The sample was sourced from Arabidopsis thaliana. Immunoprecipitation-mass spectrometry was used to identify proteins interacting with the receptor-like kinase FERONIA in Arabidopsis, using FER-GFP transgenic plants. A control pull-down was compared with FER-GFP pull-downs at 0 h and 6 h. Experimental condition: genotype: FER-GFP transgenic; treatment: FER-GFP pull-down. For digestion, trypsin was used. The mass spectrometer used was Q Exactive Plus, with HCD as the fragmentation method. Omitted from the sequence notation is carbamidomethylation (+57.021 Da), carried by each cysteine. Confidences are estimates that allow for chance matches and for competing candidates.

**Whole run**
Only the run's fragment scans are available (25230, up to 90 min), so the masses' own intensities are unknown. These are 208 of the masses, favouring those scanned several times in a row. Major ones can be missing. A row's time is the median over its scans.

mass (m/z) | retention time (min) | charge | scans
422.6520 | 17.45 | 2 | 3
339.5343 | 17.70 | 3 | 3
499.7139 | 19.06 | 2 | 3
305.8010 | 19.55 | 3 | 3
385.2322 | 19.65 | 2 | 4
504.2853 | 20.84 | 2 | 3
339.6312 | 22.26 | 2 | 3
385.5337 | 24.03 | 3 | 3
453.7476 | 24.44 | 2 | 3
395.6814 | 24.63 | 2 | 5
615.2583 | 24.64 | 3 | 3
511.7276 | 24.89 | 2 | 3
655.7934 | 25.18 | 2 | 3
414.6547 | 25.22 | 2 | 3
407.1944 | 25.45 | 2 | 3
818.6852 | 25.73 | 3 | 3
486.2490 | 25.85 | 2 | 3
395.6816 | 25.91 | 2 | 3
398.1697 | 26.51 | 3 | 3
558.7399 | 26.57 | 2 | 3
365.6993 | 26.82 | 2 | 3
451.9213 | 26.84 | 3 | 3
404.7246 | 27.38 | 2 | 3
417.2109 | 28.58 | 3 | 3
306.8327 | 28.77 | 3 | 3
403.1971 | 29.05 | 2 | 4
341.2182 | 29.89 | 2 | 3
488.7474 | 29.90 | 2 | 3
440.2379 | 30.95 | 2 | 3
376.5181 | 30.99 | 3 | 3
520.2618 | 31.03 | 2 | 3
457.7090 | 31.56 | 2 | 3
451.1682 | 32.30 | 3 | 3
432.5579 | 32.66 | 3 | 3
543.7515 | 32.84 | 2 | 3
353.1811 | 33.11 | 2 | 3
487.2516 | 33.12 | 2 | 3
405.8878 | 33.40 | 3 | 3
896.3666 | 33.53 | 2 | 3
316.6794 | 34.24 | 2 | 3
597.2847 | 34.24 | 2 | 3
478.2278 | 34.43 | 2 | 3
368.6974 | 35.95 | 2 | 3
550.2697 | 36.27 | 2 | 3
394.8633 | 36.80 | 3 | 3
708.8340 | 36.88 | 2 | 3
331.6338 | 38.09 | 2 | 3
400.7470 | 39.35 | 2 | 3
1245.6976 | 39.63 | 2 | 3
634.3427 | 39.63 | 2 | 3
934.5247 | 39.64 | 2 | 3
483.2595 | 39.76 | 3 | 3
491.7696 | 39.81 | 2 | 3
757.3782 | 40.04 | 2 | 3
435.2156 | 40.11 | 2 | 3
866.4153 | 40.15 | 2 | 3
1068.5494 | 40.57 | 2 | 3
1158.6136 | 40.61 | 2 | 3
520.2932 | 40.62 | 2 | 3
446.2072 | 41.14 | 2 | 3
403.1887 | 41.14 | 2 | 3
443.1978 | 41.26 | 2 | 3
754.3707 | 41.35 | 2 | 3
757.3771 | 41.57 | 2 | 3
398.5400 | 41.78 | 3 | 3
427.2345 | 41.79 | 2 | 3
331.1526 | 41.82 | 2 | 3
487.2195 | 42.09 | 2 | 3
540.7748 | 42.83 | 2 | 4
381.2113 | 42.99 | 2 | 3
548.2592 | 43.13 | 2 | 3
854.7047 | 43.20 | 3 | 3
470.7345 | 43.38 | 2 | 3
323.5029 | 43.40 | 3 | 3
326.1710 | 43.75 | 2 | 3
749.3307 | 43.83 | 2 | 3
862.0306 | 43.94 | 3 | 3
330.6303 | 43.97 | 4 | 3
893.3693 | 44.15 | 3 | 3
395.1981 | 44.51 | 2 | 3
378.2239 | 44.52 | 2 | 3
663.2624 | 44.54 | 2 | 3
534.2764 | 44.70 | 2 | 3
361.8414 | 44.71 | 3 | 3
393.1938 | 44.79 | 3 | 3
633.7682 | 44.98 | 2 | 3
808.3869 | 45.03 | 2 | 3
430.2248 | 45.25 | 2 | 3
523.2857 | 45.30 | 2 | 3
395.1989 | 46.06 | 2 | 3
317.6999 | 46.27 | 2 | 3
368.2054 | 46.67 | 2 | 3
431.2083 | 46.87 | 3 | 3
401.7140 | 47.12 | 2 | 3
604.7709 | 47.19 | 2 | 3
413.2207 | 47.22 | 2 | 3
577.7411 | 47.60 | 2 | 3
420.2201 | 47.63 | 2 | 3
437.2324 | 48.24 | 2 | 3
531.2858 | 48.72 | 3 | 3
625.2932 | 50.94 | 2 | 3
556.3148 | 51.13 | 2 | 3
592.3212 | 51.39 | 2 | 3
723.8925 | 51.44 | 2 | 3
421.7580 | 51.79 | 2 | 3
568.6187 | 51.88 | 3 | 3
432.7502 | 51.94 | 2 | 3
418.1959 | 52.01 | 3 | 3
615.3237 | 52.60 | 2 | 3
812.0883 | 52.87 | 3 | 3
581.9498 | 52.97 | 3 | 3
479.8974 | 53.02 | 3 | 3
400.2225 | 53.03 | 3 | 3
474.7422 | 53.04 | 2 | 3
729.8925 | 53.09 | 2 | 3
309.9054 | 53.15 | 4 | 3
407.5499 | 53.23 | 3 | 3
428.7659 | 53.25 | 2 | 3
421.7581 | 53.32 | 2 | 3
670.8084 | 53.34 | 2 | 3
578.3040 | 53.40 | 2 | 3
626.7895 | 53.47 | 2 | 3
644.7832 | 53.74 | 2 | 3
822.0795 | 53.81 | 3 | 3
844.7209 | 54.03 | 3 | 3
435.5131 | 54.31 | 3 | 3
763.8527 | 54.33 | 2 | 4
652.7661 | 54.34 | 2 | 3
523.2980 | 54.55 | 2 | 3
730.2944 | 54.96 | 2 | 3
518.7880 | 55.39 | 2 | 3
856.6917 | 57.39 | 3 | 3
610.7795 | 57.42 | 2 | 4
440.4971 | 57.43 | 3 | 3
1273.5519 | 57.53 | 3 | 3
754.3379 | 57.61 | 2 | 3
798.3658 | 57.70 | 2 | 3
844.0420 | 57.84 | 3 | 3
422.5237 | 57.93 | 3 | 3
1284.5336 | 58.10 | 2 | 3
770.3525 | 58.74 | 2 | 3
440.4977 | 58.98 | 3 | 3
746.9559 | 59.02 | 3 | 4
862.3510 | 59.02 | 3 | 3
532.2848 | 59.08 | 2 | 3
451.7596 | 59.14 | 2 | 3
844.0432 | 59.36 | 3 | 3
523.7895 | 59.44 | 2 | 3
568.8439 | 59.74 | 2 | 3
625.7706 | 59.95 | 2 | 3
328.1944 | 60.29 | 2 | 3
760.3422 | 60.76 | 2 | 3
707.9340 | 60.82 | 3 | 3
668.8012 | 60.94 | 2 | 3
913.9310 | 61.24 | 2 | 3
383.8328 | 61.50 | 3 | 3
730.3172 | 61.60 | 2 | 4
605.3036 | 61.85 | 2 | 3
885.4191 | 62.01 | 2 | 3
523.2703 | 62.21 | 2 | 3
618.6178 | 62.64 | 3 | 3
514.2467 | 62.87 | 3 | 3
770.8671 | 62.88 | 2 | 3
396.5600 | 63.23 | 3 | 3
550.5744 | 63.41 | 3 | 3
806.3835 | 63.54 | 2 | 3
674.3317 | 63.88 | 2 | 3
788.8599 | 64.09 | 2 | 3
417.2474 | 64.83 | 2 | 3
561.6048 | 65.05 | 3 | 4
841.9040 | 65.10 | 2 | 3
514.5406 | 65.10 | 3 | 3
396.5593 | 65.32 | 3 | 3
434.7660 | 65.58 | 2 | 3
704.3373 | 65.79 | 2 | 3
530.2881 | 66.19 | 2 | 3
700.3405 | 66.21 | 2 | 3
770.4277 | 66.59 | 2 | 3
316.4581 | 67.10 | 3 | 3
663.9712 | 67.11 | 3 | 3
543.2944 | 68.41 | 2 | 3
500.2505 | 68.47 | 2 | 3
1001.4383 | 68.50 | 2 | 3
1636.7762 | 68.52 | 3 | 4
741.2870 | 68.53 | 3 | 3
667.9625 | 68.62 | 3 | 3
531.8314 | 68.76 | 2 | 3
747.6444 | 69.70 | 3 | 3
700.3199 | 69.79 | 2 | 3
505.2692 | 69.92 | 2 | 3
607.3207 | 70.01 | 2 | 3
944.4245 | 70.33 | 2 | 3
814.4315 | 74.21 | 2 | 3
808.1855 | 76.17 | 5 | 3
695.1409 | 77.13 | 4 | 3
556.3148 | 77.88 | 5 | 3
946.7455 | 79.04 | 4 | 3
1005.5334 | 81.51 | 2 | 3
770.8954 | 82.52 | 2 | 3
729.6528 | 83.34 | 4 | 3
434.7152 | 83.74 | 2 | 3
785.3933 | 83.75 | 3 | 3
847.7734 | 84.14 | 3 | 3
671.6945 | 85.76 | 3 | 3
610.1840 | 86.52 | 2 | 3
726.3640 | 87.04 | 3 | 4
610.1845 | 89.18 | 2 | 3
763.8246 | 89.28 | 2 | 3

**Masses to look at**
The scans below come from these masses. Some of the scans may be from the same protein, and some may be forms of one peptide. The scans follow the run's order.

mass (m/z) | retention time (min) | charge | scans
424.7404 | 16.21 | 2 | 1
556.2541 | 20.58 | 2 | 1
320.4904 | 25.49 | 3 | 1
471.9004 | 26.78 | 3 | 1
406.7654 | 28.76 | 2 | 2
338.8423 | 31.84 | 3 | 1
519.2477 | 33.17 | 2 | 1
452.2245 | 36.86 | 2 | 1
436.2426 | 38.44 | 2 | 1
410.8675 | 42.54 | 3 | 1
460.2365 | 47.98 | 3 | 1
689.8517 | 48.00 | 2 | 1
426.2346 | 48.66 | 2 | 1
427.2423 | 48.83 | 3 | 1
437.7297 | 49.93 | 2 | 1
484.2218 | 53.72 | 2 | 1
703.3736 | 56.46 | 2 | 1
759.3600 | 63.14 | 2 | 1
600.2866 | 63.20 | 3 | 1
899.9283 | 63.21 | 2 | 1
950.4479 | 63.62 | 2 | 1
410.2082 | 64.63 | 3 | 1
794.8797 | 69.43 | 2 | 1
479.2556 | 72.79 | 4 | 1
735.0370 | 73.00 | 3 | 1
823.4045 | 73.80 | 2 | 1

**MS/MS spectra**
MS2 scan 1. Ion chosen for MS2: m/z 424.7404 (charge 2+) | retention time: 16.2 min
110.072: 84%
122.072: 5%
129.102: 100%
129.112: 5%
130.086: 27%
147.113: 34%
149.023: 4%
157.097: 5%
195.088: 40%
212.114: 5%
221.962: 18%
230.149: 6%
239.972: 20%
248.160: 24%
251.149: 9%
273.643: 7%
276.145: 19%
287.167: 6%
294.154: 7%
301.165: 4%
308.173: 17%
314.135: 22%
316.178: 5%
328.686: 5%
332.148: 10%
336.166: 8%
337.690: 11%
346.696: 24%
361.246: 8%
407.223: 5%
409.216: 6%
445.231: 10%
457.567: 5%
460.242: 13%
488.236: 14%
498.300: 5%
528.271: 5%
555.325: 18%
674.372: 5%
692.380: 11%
Peak annotations: 110.072 Imm-H, 129.102 a2, 130.086 y1-NH3, 147.113 y1, 157.097 b2, 195.088 int HG, 230.149 y2-H2O, 248.160 y2, 251.149 int HL, 276.145 b3-H2O, 294.154 b3, 301.165 b6(2+), 308.173 int GHL, 332.148 int HGH, 337.690 y6-H2O(2+), 346.696 y6(2+), 361.246 y3, 409.216 int GHLT, 445.231 int HGHL, 460.242 a5, 488.236 b5, 498.300 y4, 555.325 y5, 674.372 y6-H2O, 692.380 y6
Top candidate: GVHGHLTK, probability 0.99

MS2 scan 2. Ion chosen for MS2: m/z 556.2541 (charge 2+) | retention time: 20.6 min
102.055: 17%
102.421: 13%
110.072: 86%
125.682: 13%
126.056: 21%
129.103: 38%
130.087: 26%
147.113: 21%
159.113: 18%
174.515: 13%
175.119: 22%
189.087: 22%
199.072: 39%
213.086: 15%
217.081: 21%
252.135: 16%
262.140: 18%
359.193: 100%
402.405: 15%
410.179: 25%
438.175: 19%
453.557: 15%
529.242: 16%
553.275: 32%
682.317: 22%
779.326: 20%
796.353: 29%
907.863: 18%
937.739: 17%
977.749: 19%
Peak annotations: 102.055 a1, 110.072 Imm-H, 129.103 y1-H2O, 130.087 y1-NH3, 147.113 y1, 189.087 a2, 199.072 b2-H2O, 213.086 int PD, 217.081 b2, 262.140 y2, 359.193 y3, 438.175 int NEGH, 553.275 y5, 682.317 y6, 779.326 y7-NH3, 796.353 y7
Top candidate: ESVNEGHPDK, probability 0.99

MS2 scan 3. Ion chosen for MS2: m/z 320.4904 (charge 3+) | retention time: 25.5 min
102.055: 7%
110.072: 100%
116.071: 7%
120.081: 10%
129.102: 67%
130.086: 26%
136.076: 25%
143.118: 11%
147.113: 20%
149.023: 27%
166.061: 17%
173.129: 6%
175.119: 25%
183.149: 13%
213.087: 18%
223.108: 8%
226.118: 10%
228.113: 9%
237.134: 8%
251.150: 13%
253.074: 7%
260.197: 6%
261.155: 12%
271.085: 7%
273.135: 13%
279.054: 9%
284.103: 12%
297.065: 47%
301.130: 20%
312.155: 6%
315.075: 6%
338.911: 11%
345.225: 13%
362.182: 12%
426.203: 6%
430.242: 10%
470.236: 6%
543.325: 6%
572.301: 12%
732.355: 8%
Peak annotations: 110.072 Imm-H, 129.102 y1-H2O, 130.086 y1-NH3, 136.076 Imm-Y, 147.113 y1, 223.108 a2, 261.155 y2, 312.155 int PDV, 572.301 y5
Top candidate: SYHPDVNK, probability 0.90

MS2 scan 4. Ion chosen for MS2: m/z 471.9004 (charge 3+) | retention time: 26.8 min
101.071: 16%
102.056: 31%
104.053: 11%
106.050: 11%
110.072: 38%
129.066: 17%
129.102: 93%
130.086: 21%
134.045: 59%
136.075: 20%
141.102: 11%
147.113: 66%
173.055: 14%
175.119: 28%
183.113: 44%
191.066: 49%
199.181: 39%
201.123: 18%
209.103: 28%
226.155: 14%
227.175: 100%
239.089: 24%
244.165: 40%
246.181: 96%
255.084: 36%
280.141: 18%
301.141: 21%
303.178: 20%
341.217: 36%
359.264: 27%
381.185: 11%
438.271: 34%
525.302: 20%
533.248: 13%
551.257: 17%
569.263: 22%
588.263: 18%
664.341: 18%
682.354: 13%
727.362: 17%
Peak annotations: 101.071 Imm-Q, 102.056 Imm-E, 129.102 y1-H2O, 130.086 y1-NH3, 147.113 y1, 226.155 y2-H2O, 244.165 y2, 341.217 y3, 438.271 y4, 525.302 y5, 588.263 b5, 727.362 y7
Top candidate: KQEDSVSDSPPPK, probability 0.99

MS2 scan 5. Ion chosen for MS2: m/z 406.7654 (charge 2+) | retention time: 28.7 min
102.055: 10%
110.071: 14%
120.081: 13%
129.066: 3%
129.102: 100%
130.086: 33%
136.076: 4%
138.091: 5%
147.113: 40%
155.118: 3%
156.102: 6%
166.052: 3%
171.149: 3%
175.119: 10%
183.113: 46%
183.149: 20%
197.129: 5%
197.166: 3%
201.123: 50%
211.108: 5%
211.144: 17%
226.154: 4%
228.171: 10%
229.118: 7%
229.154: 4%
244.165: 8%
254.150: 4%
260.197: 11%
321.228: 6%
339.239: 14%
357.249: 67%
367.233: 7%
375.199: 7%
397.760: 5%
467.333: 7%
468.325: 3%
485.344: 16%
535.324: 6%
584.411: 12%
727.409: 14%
Peak annotations: 102.055 a1, 129.102 y1-H2O, 130.086 y1-NH3, 147.113 y1, 183.149 int PL-CO, 201.123 a2, 211.108 b2-H2O, 211.144 int PL, 226.154 int KP, 228.171 int VK, 229.118 b2, 260.197 y2, 339.239 y3-H2O, 357.249 y3, 397.760 parent-H2O(2+), 467.333 y4-H2O, 485.344 y4, 535.324 b5-H2O, 584.411 y5
Top candidate: EVVKPLK, probability 0.99

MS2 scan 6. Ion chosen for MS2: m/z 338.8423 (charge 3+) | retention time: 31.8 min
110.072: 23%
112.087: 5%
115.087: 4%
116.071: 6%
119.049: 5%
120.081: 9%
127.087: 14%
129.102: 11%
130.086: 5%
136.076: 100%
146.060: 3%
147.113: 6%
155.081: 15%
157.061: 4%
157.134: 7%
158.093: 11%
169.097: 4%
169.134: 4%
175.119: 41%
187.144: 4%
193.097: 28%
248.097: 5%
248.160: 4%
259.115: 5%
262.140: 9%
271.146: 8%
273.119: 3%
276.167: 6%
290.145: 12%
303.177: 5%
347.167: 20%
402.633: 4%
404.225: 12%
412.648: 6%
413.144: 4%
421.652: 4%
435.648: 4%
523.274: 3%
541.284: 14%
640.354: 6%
Peak annotations: 110.072 Imm-H, 112.087 Imm-R-NH3, 127.087 int GP-CO, 136.076 Imm-Y, 155.081 int GP, 158.093 y1-NH3, 175.119 y1, 193.097 a2, 262.140 y5-H2O(2+), 271.146 y5(2+), 303.177 y3, 404.225 y4, 523.274 y5-H2O, 541.284 y5, 640.354 y6
Top candidate: GYGPVHTGAR, probability 0.85

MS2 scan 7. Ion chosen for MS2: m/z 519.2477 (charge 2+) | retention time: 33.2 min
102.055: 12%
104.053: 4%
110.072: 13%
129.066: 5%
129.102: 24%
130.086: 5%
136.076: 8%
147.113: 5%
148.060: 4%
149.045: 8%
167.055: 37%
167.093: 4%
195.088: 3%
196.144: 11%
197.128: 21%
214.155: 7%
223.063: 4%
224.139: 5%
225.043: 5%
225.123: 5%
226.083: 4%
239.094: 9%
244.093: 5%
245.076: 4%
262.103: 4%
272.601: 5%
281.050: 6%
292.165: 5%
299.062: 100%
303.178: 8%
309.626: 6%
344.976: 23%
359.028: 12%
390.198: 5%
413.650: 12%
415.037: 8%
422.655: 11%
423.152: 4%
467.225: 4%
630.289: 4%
Peak annotations: 102.055 Imm-E, 136.076 Imm-Y, 148.060 y1, 214.155 a2, 224.139 b2-H2O, 225.123 b2-NH3, 244.093 y2-H2O, 245.076 y2-NH3, 262.103 y2, 390.198 y3, 467.225 b4-H2O, 630.289 b5-H2O
Top candidate: QLENYKNE, probability 0.70

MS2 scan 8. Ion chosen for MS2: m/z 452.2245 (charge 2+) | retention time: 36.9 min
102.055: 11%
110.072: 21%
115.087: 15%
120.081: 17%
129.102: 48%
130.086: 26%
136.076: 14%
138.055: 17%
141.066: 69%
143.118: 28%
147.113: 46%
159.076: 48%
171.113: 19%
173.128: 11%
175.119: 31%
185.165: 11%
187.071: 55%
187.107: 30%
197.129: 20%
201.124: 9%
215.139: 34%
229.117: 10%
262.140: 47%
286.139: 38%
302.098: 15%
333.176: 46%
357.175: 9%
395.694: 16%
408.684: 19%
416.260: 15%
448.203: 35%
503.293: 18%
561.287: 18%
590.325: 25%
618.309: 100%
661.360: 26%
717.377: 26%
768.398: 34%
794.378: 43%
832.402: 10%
Peak annotations: 129.102 y1-H2O, 130.086 y1-NH3, 143.118 int GL-CO, 147.113 y1, 159.076 a2, 171.113 int GL, 187.071 b2, 201.124 int LD-CO, 229.117 int LD, 262.140 y2, 286.139 b3, 302.098 int DAD, 333.176 y3, 357.175 int GLDA, 448.203 y4, 561.287 y5, 618.309 y6, 717.377 y7, 832.402 y8
Top candidate: ADVGLDADK, probability 0.99

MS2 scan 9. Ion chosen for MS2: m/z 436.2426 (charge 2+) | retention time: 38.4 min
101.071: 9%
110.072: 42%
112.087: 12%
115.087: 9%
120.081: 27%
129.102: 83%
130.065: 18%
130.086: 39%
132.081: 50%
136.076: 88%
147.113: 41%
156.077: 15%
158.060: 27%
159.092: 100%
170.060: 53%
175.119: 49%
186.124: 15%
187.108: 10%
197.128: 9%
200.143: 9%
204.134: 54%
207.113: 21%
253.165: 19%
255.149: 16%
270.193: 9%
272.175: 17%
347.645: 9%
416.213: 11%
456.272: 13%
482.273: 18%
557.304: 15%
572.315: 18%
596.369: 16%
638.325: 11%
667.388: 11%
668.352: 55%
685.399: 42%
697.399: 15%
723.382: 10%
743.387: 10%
Peak annotations: 112.087 Imm-R-NH3, 129.102 y1-H2O, 130.086 y1-NH3, 147.113 y1, 159.092 Imm-W, 186.124 y2-H2O, 187.108 y2-NH3, 204.134 y2, 272.175 a2, 416.213 y4, 456.272 b3, 482.273 int LRPD, 572.315 y5, 667.388 y6-H2O, 668.352 b5, 685.399 y6
Top candidate: WLRPDGK, probability 0.99

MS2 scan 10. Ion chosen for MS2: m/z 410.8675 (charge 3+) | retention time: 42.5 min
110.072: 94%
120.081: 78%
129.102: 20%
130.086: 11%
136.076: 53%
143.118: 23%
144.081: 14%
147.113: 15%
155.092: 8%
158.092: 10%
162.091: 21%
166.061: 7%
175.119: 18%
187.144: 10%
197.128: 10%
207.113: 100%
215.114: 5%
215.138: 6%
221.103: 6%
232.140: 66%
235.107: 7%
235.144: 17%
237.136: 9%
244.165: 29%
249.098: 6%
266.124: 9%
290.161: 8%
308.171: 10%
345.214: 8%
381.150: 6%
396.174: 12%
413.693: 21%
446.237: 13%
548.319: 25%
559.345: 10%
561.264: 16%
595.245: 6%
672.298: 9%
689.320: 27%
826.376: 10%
Peak annotations: 110.072 Imm-H, 120.081 Imm-F, 158.092 y1-NH3, 175.119 y1, 207.113 a2, 215.114 y2-NH3, 232.140 y2, 235.107 b2, 237.136 int VH, 266.124 int HQ, 308.171 int AVH, 381.150 int HQD, 413.693 y7(2+), 446.237 y4, 561.264 y5, 672.298 y6-NH3, 689.320 y6, 826.376 y7
Top candidate: SFAVHQDVDGR, probability 0.99

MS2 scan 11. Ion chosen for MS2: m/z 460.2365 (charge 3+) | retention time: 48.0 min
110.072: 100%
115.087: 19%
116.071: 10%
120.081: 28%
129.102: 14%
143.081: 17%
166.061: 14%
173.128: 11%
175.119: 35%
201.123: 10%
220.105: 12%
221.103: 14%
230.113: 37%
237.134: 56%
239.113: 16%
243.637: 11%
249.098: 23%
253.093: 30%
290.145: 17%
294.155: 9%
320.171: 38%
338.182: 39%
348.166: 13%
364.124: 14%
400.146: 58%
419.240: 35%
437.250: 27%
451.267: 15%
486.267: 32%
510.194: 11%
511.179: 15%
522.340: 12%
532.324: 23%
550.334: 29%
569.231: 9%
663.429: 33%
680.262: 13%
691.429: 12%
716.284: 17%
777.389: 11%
Peak annotations: 110.072 Imm-H, 173.128 int TV-CO, 201.123 int TV, 221.103 int HT-H2O, 230.113 int TQ, 237.134 b2, 239.113 int HT, 253.093 int HD, 320.171 b3-H2O, 338.182 b3, 400.146 y3, 419.240 b4-H2O, 437.250 b4, 451.267 int HTVL, 510.194 y4-H2O, 511.179 y4-NH3, 522.340 a5, 532.324 b5-H2O, 550.334 b5, 716.284 y6
Top candidate: VHTVLISTQHDE, probability 0.99

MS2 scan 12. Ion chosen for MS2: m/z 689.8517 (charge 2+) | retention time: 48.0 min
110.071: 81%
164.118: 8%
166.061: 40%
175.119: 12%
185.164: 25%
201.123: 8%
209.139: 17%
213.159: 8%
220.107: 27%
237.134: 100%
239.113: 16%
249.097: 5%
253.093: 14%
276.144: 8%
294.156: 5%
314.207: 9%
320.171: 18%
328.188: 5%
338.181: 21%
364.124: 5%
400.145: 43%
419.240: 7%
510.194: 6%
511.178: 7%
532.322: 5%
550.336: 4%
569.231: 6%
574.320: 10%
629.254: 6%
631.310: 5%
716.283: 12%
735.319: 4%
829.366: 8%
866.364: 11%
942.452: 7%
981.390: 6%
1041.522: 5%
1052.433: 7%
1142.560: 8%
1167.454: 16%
The same neutral mass as scan 11, at another charge and at about the same time. Shared peaks include that scan's b2, b3, b5, y3 and y6.
Peak annotations: 110.071 Imm-H, 185.164 int VL-CO, 201.123 int TV, 209.139 a2, 213.159 int VL, 237.134 b2, 239.113 int HT, 253.093 int HD, 314.207 int TVL, 320.171 b3-H2O, 338.181 b3, 400.145 y3, 419.240 b4-H2O, 510.194 y4-H2O, 511.178 y4-NH3, 532.322 b5-H2O, 550.336 b5, 629.254 y5, 631.310 y11-H2O(2+), 716.283 y6, 829.366 y7, 942.452 y8, 1041.522 y9, 1142.560 y10
Top candidate: VHTVLISTQHDE, probability 0.99

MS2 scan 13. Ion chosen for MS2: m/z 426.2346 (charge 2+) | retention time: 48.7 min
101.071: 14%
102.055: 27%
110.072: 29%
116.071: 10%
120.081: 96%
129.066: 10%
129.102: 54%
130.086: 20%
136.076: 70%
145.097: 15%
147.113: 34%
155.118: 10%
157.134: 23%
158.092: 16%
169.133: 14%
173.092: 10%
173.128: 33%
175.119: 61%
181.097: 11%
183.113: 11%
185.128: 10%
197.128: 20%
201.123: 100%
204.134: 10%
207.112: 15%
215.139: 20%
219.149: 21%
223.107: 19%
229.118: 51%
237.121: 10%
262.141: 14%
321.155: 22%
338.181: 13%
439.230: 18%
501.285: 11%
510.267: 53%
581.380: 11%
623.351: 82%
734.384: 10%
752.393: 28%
Peak annotations: 102.055 Imm-E, 136.076 Imm-Y, 145.097 int AT-CO, 157.134 int IA-CO, 158.092 y1-NH3, 173.092 int AT, 175.119 y1, 185.128 int IA, 201.123 a2, 229.118 b2, 321.155 y2-NH3, 338.181 y2, 439.230 y3, 510.267 y4, 623.351 y5, 734.384 y6-H2O, 752.393 y6
Top candidate: VEIATYR, probability 0.99

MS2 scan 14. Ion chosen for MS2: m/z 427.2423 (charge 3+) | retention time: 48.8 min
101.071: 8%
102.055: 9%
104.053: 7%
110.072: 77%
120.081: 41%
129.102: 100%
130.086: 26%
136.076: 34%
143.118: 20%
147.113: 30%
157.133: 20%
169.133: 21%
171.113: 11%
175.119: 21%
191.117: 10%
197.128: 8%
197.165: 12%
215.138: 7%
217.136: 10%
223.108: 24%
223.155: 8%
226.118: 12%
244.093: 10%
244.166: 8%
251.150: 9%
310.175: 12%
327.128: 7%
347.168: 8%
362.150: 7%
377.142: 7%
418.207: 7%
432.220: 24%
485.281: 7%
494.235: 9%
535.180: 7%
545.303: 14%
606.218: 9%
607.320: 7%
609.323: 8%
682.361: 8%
Peak annotations: 110.072 Imm-H, 129.102 y1-H2O, 130.086 y1-NH3, 147.113 y1, 244.093 int GDA, 432.220 y5, 545.303 y6, 682.361 y7
Top candidate: KIGDALHIGGGNK, probability 0.90

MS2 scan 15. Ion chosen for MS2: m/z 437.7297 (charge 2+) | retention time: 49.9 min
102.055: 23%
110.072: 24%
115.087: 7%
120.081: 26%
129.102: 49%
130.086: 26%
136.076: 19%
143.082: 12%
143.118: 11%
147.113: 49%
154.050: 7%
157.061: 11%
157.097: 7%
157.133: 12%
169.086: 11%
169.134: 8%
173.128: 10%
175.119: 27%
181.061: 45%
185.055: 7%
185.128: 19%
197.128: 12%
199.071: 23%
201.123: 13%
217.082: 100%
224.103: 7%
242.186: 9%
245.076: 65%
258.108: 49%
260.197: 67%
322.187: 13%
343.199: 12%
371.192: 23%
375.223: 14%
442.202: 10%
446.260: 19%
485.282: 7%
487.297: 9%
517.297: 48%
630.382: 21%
Peak annotations: 102.055 Imm-E, 115.087 int AA-CO, 129.102 y1-H2O, 130.086 y1-NH3, 143.082 int AA, 147.113 y1, 157.133 int IA-CO, 185.128 int IA, 217.082 a2, 242.186 y2-H2O, 245.076 b2, 258.108 int AAD, 260.197 y2, 371.192 int IAAD, 375.223 y3, 446.260 y4, 517.297 y5, 630.382 y6
Top candidate: DEIAADLK, probability 0.99

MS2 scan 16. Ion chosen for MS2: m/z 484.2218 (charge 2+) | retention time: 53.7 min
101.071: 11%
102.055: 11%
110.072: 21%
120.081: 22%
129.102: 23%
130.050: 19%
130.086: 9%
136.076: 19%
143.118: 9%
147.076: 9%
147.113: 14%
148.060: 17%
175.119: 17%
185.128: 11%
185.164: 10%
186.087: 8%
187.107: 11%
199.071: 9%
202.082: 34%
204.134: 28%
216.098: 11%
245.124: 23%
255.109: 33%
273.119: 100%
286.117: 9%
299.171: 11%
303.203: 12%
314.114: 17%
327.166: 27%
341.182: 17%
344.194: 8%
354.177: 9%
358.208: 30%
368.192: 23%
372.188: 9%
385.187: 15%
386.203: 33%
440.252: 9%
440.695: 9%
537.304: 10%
Peak annotations: 102.055 Imm-E, 120.081 Imm-F, 129.102 y1-H2O, 130.086 y1-NH3, 147.113 y1, 187.107 y2-NH3, 204.134 y2, 303.203 y3, 368.192 y7-H2O(2+), 537.304 y5
Top candidate: (ac)-GDSESFVGK, probability 0.99

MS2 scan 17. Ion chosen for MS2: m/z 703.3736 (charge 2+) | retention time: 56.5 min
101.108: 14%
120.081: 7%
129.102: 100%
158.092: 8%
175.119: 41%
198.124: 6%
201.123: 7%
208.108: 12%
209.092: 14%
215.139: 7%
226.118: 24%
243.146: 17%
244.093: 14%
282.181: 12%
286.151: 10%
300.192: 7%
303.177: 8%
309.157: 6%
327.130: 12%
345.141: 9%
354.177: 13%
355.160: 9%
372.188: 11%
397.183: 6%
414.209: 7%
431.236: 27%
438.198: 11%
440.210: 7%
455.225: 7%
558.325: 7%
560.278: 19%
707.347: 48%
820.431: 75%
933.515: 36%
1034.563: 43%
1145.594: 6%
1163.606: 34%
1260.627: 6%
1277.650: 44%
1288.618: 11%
Peak annotations: 101.108 a1, 120.081 Imm-F, 158.092 y1-NH3, 175.119 y1, 215.139 int TI, 226.118 b2-NH3, 243.146 b2, 244.093 int NE, 286.151 y2-NH3, 303.177 y2, 327.130 int NET-H2O, 345.141 int NET, 354.177 y5(2+), 355.160 b3-NH3, 372.188 b3, 414.209 y3-NH3, 431.236 y3, 455.225 b4-H2O, 560.278 y4, 707.347 y5, 820.431 y6, 933.515 y7, 1034.563 y8, 1145.594 y9-H2O, 1163.606 y9, 1260.627 y10-NH3, 1277.650 y10
Top candidate: KNETILFEQQR, probability 0.99

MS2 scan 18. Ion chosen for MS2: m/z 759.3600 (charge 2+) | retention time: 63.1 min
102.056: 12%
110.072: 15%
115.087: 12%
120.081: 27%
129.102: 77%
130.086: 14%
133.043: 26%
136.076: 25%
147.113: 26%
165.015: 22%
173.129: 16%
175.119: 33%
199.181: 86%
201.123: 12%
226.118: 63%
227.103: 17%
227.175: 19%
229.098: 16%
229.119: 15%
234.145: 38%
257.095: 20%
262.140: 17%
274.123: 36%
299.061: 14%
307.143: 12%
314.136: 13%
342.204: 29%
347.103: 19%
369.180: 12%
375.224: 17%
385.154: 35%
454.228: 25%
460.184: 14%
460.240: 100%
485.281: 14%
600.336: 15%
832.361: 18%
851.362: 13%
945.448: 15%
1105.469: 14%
Peak annotations: 102.056 Imm-E, 129.102 y1-H2O, 130.086 y1-NH3, 133.043 Imm-C(cam), 147.113 y1, 199.181 a2, 227.175 b2, 234.145 y2, 314.136 int PES, 342.204 b3, 347.103 int DAC, 460.184 int LDAC, 460.240 y4, 832.361 y7, 945.448 y8, 1105.469 y9
Top candidate: ILDACLEQDPESK, probability 0.99

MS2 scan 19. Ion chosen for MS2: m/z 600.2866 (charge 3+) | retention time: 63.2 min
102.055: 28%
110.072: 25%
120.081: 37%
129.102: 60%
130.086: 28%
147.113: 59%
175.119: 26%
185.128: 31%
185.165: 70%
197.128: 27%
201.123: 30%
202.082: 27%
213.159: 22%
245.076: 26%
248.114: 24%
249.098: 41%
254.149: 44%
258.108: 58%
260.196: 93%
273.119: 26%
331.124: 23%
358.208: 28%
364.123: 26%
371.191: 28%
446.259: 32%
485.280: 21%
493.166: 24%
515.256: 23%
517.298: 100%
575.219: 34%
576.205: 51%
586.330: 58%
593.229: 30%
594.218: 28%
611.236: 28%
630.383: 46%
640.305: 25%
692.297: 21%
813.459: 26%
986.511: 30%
Compared with scan 15, this peptide measures about 924.39 Da heavier. The peaks in common include that scan's y1, y2, y4, y5 and y6.
Peak annotations: 102.055 Imm-E, 110.072 Imm-H, 129.102 y1-H2O, 130.086 y1-NH3, 147.113 y1, 185.128 int IA, 201.123 int TV, 245.076 int DE, 248.114 b2-H2O, 249.098 b2-NH3, 258.108 int AAD, 260.196 y2, 331.124 int TND, 364.123 b3-NH3, 371.191 int IAAD, 446.259 y4, 493.166 b4-NH3, 517.298 y5, 593.229 b5-H2O, 594.218 b5-NH3, 611.236 b5, 630.383 y6, 692.297 b6-H2O
Top candidate: QHDETVTNDEIAADLK, probability 0.90

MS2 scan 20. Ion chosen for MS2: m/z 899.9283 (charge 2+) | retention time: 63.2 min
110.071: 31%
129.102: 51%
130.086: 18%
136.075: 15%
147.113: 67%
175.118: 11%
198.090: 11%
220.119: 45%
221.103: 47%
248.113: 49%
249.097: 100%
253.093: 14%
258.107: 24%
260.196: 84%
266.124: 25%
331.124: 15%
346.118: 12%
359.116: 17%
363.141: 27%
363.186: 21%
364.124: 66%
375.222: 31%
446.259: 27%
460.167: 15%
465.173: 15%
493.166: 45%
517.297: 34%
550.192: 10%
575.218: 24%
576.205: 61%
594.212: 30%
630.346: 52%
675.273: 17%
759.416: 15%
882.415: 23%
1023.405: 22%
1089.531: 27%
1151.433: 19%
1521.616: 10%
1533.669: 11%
The same neutral mass as scan 19, at another charge and at about the same time. The peaks in common include that scan's y1, y2, y4 and y5.
Peak annotations: 110.071 Imm-H, 129.102 y1-H2O, 130.086 y1-NH3, 147.113 y1, 248.113 b2-H2O, 249.097 b2-NH3, 253.093 int HD, 258.107 int AAD, 260.196 y2, 266.124 b2, 331.124 int TND, 359.116 int NDE, 363.141 b3-H2O, 364.124 b3-NH3, 375.222 y3, 446.259 y4, 460.167 int TNDE, 493.166 b4-NH3, 517.297 y5, 594.212 b5-NH3, 759.416 y7, 1023.405 b9-NH3, 1089.531 y10
Top candidate: QHDETVTNDEIAADLK, probability 0.99

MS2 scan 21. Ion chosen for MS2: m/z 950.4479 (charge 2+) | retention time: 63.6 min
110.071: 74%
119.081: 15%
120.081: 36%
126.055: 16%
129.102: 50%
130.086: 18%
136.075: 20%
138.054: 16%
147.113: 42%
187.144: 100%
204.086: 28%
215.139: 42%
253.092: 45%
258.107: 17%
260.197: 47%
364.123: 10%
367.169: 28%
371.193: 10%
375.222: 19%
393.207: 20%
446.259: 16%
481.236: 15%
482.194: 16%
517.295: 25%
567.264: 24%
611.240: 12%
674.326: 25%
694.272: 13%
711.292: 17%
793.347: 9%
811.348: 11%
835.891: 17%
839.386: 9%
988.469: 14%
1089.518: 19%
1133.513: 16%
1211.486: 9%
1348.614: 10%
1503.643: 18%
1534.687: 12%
Relative to scan 20, the neutral mass is about 101.04 Da heavier. Recurring here: scan 20's y1, y2, y3, y4, y5 and y10. Shifted by that mass: that scan's b2 to 367.169 (b3 here).
Peak annotations: 110.071 Imm-H, 129.102 y1-H2O, 130.086 y1-NH3, 147.113 y1, 258.107 int AAD, 260.197 y2, 367.169 b3, 371.193 int IAAD, 375.222 y3, 446.259 y4, 482.194 b4, 517.295 y5, 611.240 b5, 694.272 b6-H2O, 793.347 b7-H2O, 811.348 b7, 835.891 y15(2+), 1089.518 y10
Top candidate: TQHDETVTNDEIAADLK, probability 0.99

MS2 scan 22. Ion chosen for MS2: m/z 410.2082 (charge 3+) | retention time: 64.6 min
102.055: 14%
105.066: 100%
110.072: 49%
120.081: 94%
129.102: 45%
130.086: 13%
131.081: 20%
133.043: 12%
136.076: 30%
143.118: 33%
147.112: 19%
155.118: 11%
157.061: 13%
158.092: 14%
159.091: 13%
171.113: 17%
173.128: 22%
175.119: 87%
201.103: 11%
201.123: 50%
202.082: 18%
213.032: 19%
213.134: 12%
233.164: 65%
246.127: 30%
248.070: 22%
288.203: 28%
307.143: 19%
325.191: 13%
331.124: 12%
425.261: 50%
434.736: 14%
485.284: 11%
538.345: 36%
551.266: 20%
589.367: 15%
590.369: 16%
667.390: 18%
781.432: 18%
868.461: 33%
Peak annotations: 102.055 Imm-E, 110.072 Imm-H, 133.043 Imm-C(cam), 158.092 y1-NH3, 175.119 y1, 213.134 y3(2+), 248.070 b2, 288.203 y2, 325.191 y5-H2O(2+), 331.124 int SNE, 425.261 y3, 434.736 y7(2+), 538.345 y4, 667.390 y5, 781.432 y6, 868.461 y7
Top candidate: SCLSNELHLR, probability 0.99

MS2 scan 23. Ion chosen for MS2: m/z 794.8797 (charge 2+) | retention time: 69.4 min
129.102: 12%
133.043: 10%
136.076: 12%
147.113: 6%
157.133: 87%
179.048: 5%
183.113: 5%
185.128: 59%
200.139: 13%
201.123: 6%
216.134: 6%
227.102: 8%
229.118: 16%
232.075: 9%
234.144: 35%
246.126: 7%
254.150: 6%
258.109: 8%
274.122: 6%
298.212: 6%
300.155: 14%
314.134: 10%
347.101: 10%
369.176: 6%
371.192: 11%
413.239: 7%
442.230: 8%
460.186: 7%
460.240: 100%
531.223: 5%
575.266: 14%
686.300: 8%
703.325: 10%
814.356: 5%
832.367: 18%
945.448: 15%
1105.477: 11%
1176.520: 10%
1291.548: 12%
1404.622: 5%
Against scan 18, this peptide measures about 71.04 Da heavier. The peaks in common include that scan's y1, y2, y4, y7, y8 and y9. Moved by the same mass: scan 18's b2 to 298.212 (b3 here), b3 to 413.239 (b4 here).
Peak annotations: 129.102 y1-H2O, 133.043 Imm-C(cam), 147.113 y1, 157.133 a2, 185.128 b2, 201.123 int LD-CO, 216.134 y2-H2O, 227.102 int PE, 229.118 int LD, 232.075 int AC, 234.144 y2, 246.126 int CL-CO, 258.109 int EQ, 274.122 int CL, 298.212 b3, 300.155 int LDA, 314.134 int PES, 347.101 int DAC, 371.192 int LEQ, 413.239 b4, 442.230 y4-H2O, 460.186 int LDAC, 460.240 y4, 531.223 int CLEQ, 575.266 y5, 686.300 y6-NH3, 703.325 y6, 814.356 y7-H2O, 832.367 y7, 945.448 y8, 1105.477 y9, 1176.520 y10, 1291.548 y11, 1404.622 y12
Top candidate: AILDACLEQDPESK, probability 0.99

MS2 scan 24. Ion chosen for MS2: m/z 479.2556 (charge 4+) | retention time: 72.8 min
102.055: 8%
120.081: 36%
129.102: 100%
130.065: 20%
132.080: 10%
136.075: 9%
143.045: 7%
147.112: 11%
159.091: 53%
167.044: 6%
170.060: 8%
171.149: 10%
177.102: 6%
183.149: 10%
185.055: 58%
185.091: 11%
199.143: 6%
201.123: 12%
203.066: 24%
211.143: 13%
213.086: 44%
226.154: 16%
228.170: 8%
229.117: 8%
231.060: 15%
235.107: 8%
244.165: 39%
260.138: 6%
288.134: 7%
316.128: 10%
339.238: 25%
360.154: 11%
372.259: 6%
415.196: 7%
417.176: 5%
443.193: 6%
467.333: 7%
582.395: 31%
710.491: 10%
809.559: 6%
Peak annotations: 102.055 Imm-E, 120.081 Imm-F, 129.102 y1-H2O, 147.112 y1, 159.091 Imm-W, 203.066 a2, 226.154 y2-H2O, 231.060 b2, 244.165 y2, 339.238 int KPL, 360.154 int PDF, 372.259 y3, 415.196 int WEV, 417.176 int TWE, 467.333 y4-H2O, 582.395 y5, 710.491 y6, 809.559 y7
Top candidate: DDPDFTWEVVKPLKPK, probability 0.90

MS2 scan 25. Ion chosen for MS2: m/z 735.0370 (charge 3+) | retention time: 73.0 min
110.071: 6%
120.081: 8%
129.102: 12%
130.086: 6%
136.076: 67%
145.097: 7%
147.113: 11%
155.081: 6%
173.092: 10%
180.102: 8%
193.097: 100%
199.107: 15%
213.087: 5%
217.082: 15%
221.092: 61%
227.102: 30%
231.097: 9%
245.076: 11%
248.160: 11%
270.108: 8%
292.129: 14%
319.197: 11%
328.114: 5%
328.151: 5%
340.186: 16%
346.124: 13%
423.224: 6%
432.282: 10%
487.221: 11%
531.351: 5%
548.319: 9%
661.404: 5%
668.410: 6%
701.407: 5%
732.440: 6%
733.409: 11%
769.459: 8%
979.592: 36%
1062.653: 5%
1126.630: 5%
Peak annotations: 110.071 Imm-H, 129.102 y1-H2O, 130.086 y1-NH3, 136.076 Imm-Y, 145.097 int AT-CO, 147.113 y1, 155.081 int AT-H2O, 173.092 int AT, 193.097 a2, 199.107 int TP, 213.087 int ET-H2O, 217.082 int TD, 221.092 b2, 227.102 int PE, 231.097 int ET, 245.076 int DE, 248.160 y2, 292.129 b3, 319.197 y3, 328.114 int TDE-H2O, 328.151 int ETP, 340.186 int PEL, 346.124 int TDE, 432.282 y4, 487.221 int PELM(ox), 531.351 y5, 548.319 int PLTHV, 661.404 int PLTHVL, 668.410 y6, 701.407 y13-CH4SO(2+), 733.409 y13(2+), 769.459 y7, 979.592 y9, 1126.630 y10
Top candidate: GYATDETPELM(ox)PLTHVLATK, probability 0.99

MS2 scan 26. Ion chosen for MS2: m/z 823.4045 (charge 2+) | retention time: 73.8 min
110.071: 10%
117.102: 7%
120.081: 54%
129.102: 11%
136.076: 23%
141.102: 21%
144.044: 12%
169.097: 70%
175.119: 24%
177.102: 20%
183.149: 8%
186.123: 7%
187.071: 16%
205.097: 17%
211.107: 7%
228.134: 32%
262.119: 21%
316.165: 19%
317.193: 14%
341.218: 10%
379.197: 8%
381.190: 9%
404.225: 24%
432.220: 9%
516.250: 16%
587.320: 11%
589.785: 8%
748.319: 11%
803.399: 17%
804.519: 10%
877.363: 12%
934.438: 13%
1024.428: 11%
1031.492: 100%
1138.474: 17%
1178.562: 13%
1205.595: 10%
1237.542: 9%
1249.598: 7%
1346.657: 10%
Peak annotations: 120.081 Imm-F, 141.102 int PA-CO, 169.097 int PA, 175.119 y1, 187.071 b2, 228.134 int NI, 316.165 int PAF, 379.197 b4-H2O, 404.225 y3, 516.250 y9(2+), 589.785 y10(2+), 803.399 y7, 934.438 y8, 1031.492 y9, 1178.562 y10, 1249.598 y11, 1346.657 y12
Top candidate: EGLPAFPMGNIDQTR, probability 0.99

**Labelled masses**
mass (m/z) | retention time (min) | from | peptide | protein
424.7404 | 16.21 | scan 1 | GVHGHLTK | METK3 (or a close relative)
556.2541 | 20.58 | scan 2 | ESVNEGHPDK | METK3 (or a close relative)
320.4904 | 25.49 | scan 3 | SYHPDVNK | a variant or close relative of DJA6
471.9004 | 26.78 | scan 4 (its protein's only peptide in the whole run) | KQEDSVSDSPPPK | Protein RETICULATA-RELATED 1, chloroplastic (A0A654G4D5) (rests on one peptide)
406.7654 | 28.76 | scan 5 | EVVKPLK | METK3 (or a close relative)
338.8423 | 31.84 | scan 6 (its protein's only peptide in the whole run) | GYGPVHTGAR | NAT6 (or a close relative) (rests on one peptide)
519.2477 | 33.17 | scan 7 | QLENYKNE (uncertain) | atpF, if the peptide is right
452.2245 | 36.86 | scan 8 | ADVGLDADK | METK3
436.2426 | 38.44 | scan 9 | WLRPDGK | METK3 (or a close relative)
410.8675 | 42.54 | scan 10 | SFAVHQDVDGR | At3g58610
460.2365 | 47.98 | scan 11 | VHTVLISTQHDE | METK3 (or a close relative)
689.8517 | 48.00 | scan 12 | VHTVLISTQHDE | METK3 (or a close relative)
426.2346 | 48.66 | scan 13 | VEIATYR | KRT2 of Homo sapiens (or a close relative), a contaminant
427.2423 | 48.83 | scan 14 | KIGDALHIGGGNK | HIRD11
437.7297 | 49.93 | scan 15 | DEIAADLK | METK3 (or a close relative)
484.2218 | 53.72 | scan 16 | (ac)-GDSESFVGK | SDH6
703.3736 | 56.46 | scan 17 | KNETILFEQQR | atpF
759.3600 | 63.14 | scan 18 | ILDACLEQDPESK | METK3 (or a close relative)
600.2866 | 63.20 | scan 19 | QHDETVTNDEIAADLK | METK3 (or a close relative)
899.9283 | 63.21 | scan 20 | QHDETVTNDEIAADLK | METK3 (or a close relative)
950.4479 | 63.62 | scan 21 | TQHDETVTNDEIAADLK | METK3 (or a close relative)
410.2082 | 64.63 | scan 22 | SCLSNELHLR | atpF
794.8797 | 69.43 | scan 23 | AILDACLEQDPESK | METK3 (or a close relative)
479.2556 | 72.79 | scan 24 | DDPDFTWEVVKPLKPK | METK3
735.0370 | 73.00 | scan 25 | GYATDETPELM(ox)PLTHVLATK | METK3 (or a close relative)
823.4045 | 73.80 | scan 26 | EGLPAFPMGNIDQTR | At3g58610

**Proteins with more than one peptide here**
- Scans 1, 2, 5, 8, 9, 11, 12, 15, 18, 19, 20, 21, 23, 24 and 25: 13 peptides of S-adenosylmethionine synthase 3 (METK3, Q9SJL8). These scans cover residues 9-18, 26-39, 81-89, 106-113, 128-147, 163-169, 188-211 and 374-389 of its 390 residues. 11 of the peptides could also come from a close relative.
- Scans 10 and 26: 2 peptides of Ketol-acid reductoisomerase, chloroplastic (At3g58610, Q05758). These scans cover residues 270-280 and 420-434 of its 591 residues.
- Scans 17 and 22: 2 peptides of ATP synthase subunit b, chloroplastic (atpF, P56759). These scans cover residues 125-135 and 158-167 of its 184 residues. Scan 7 may belong here too.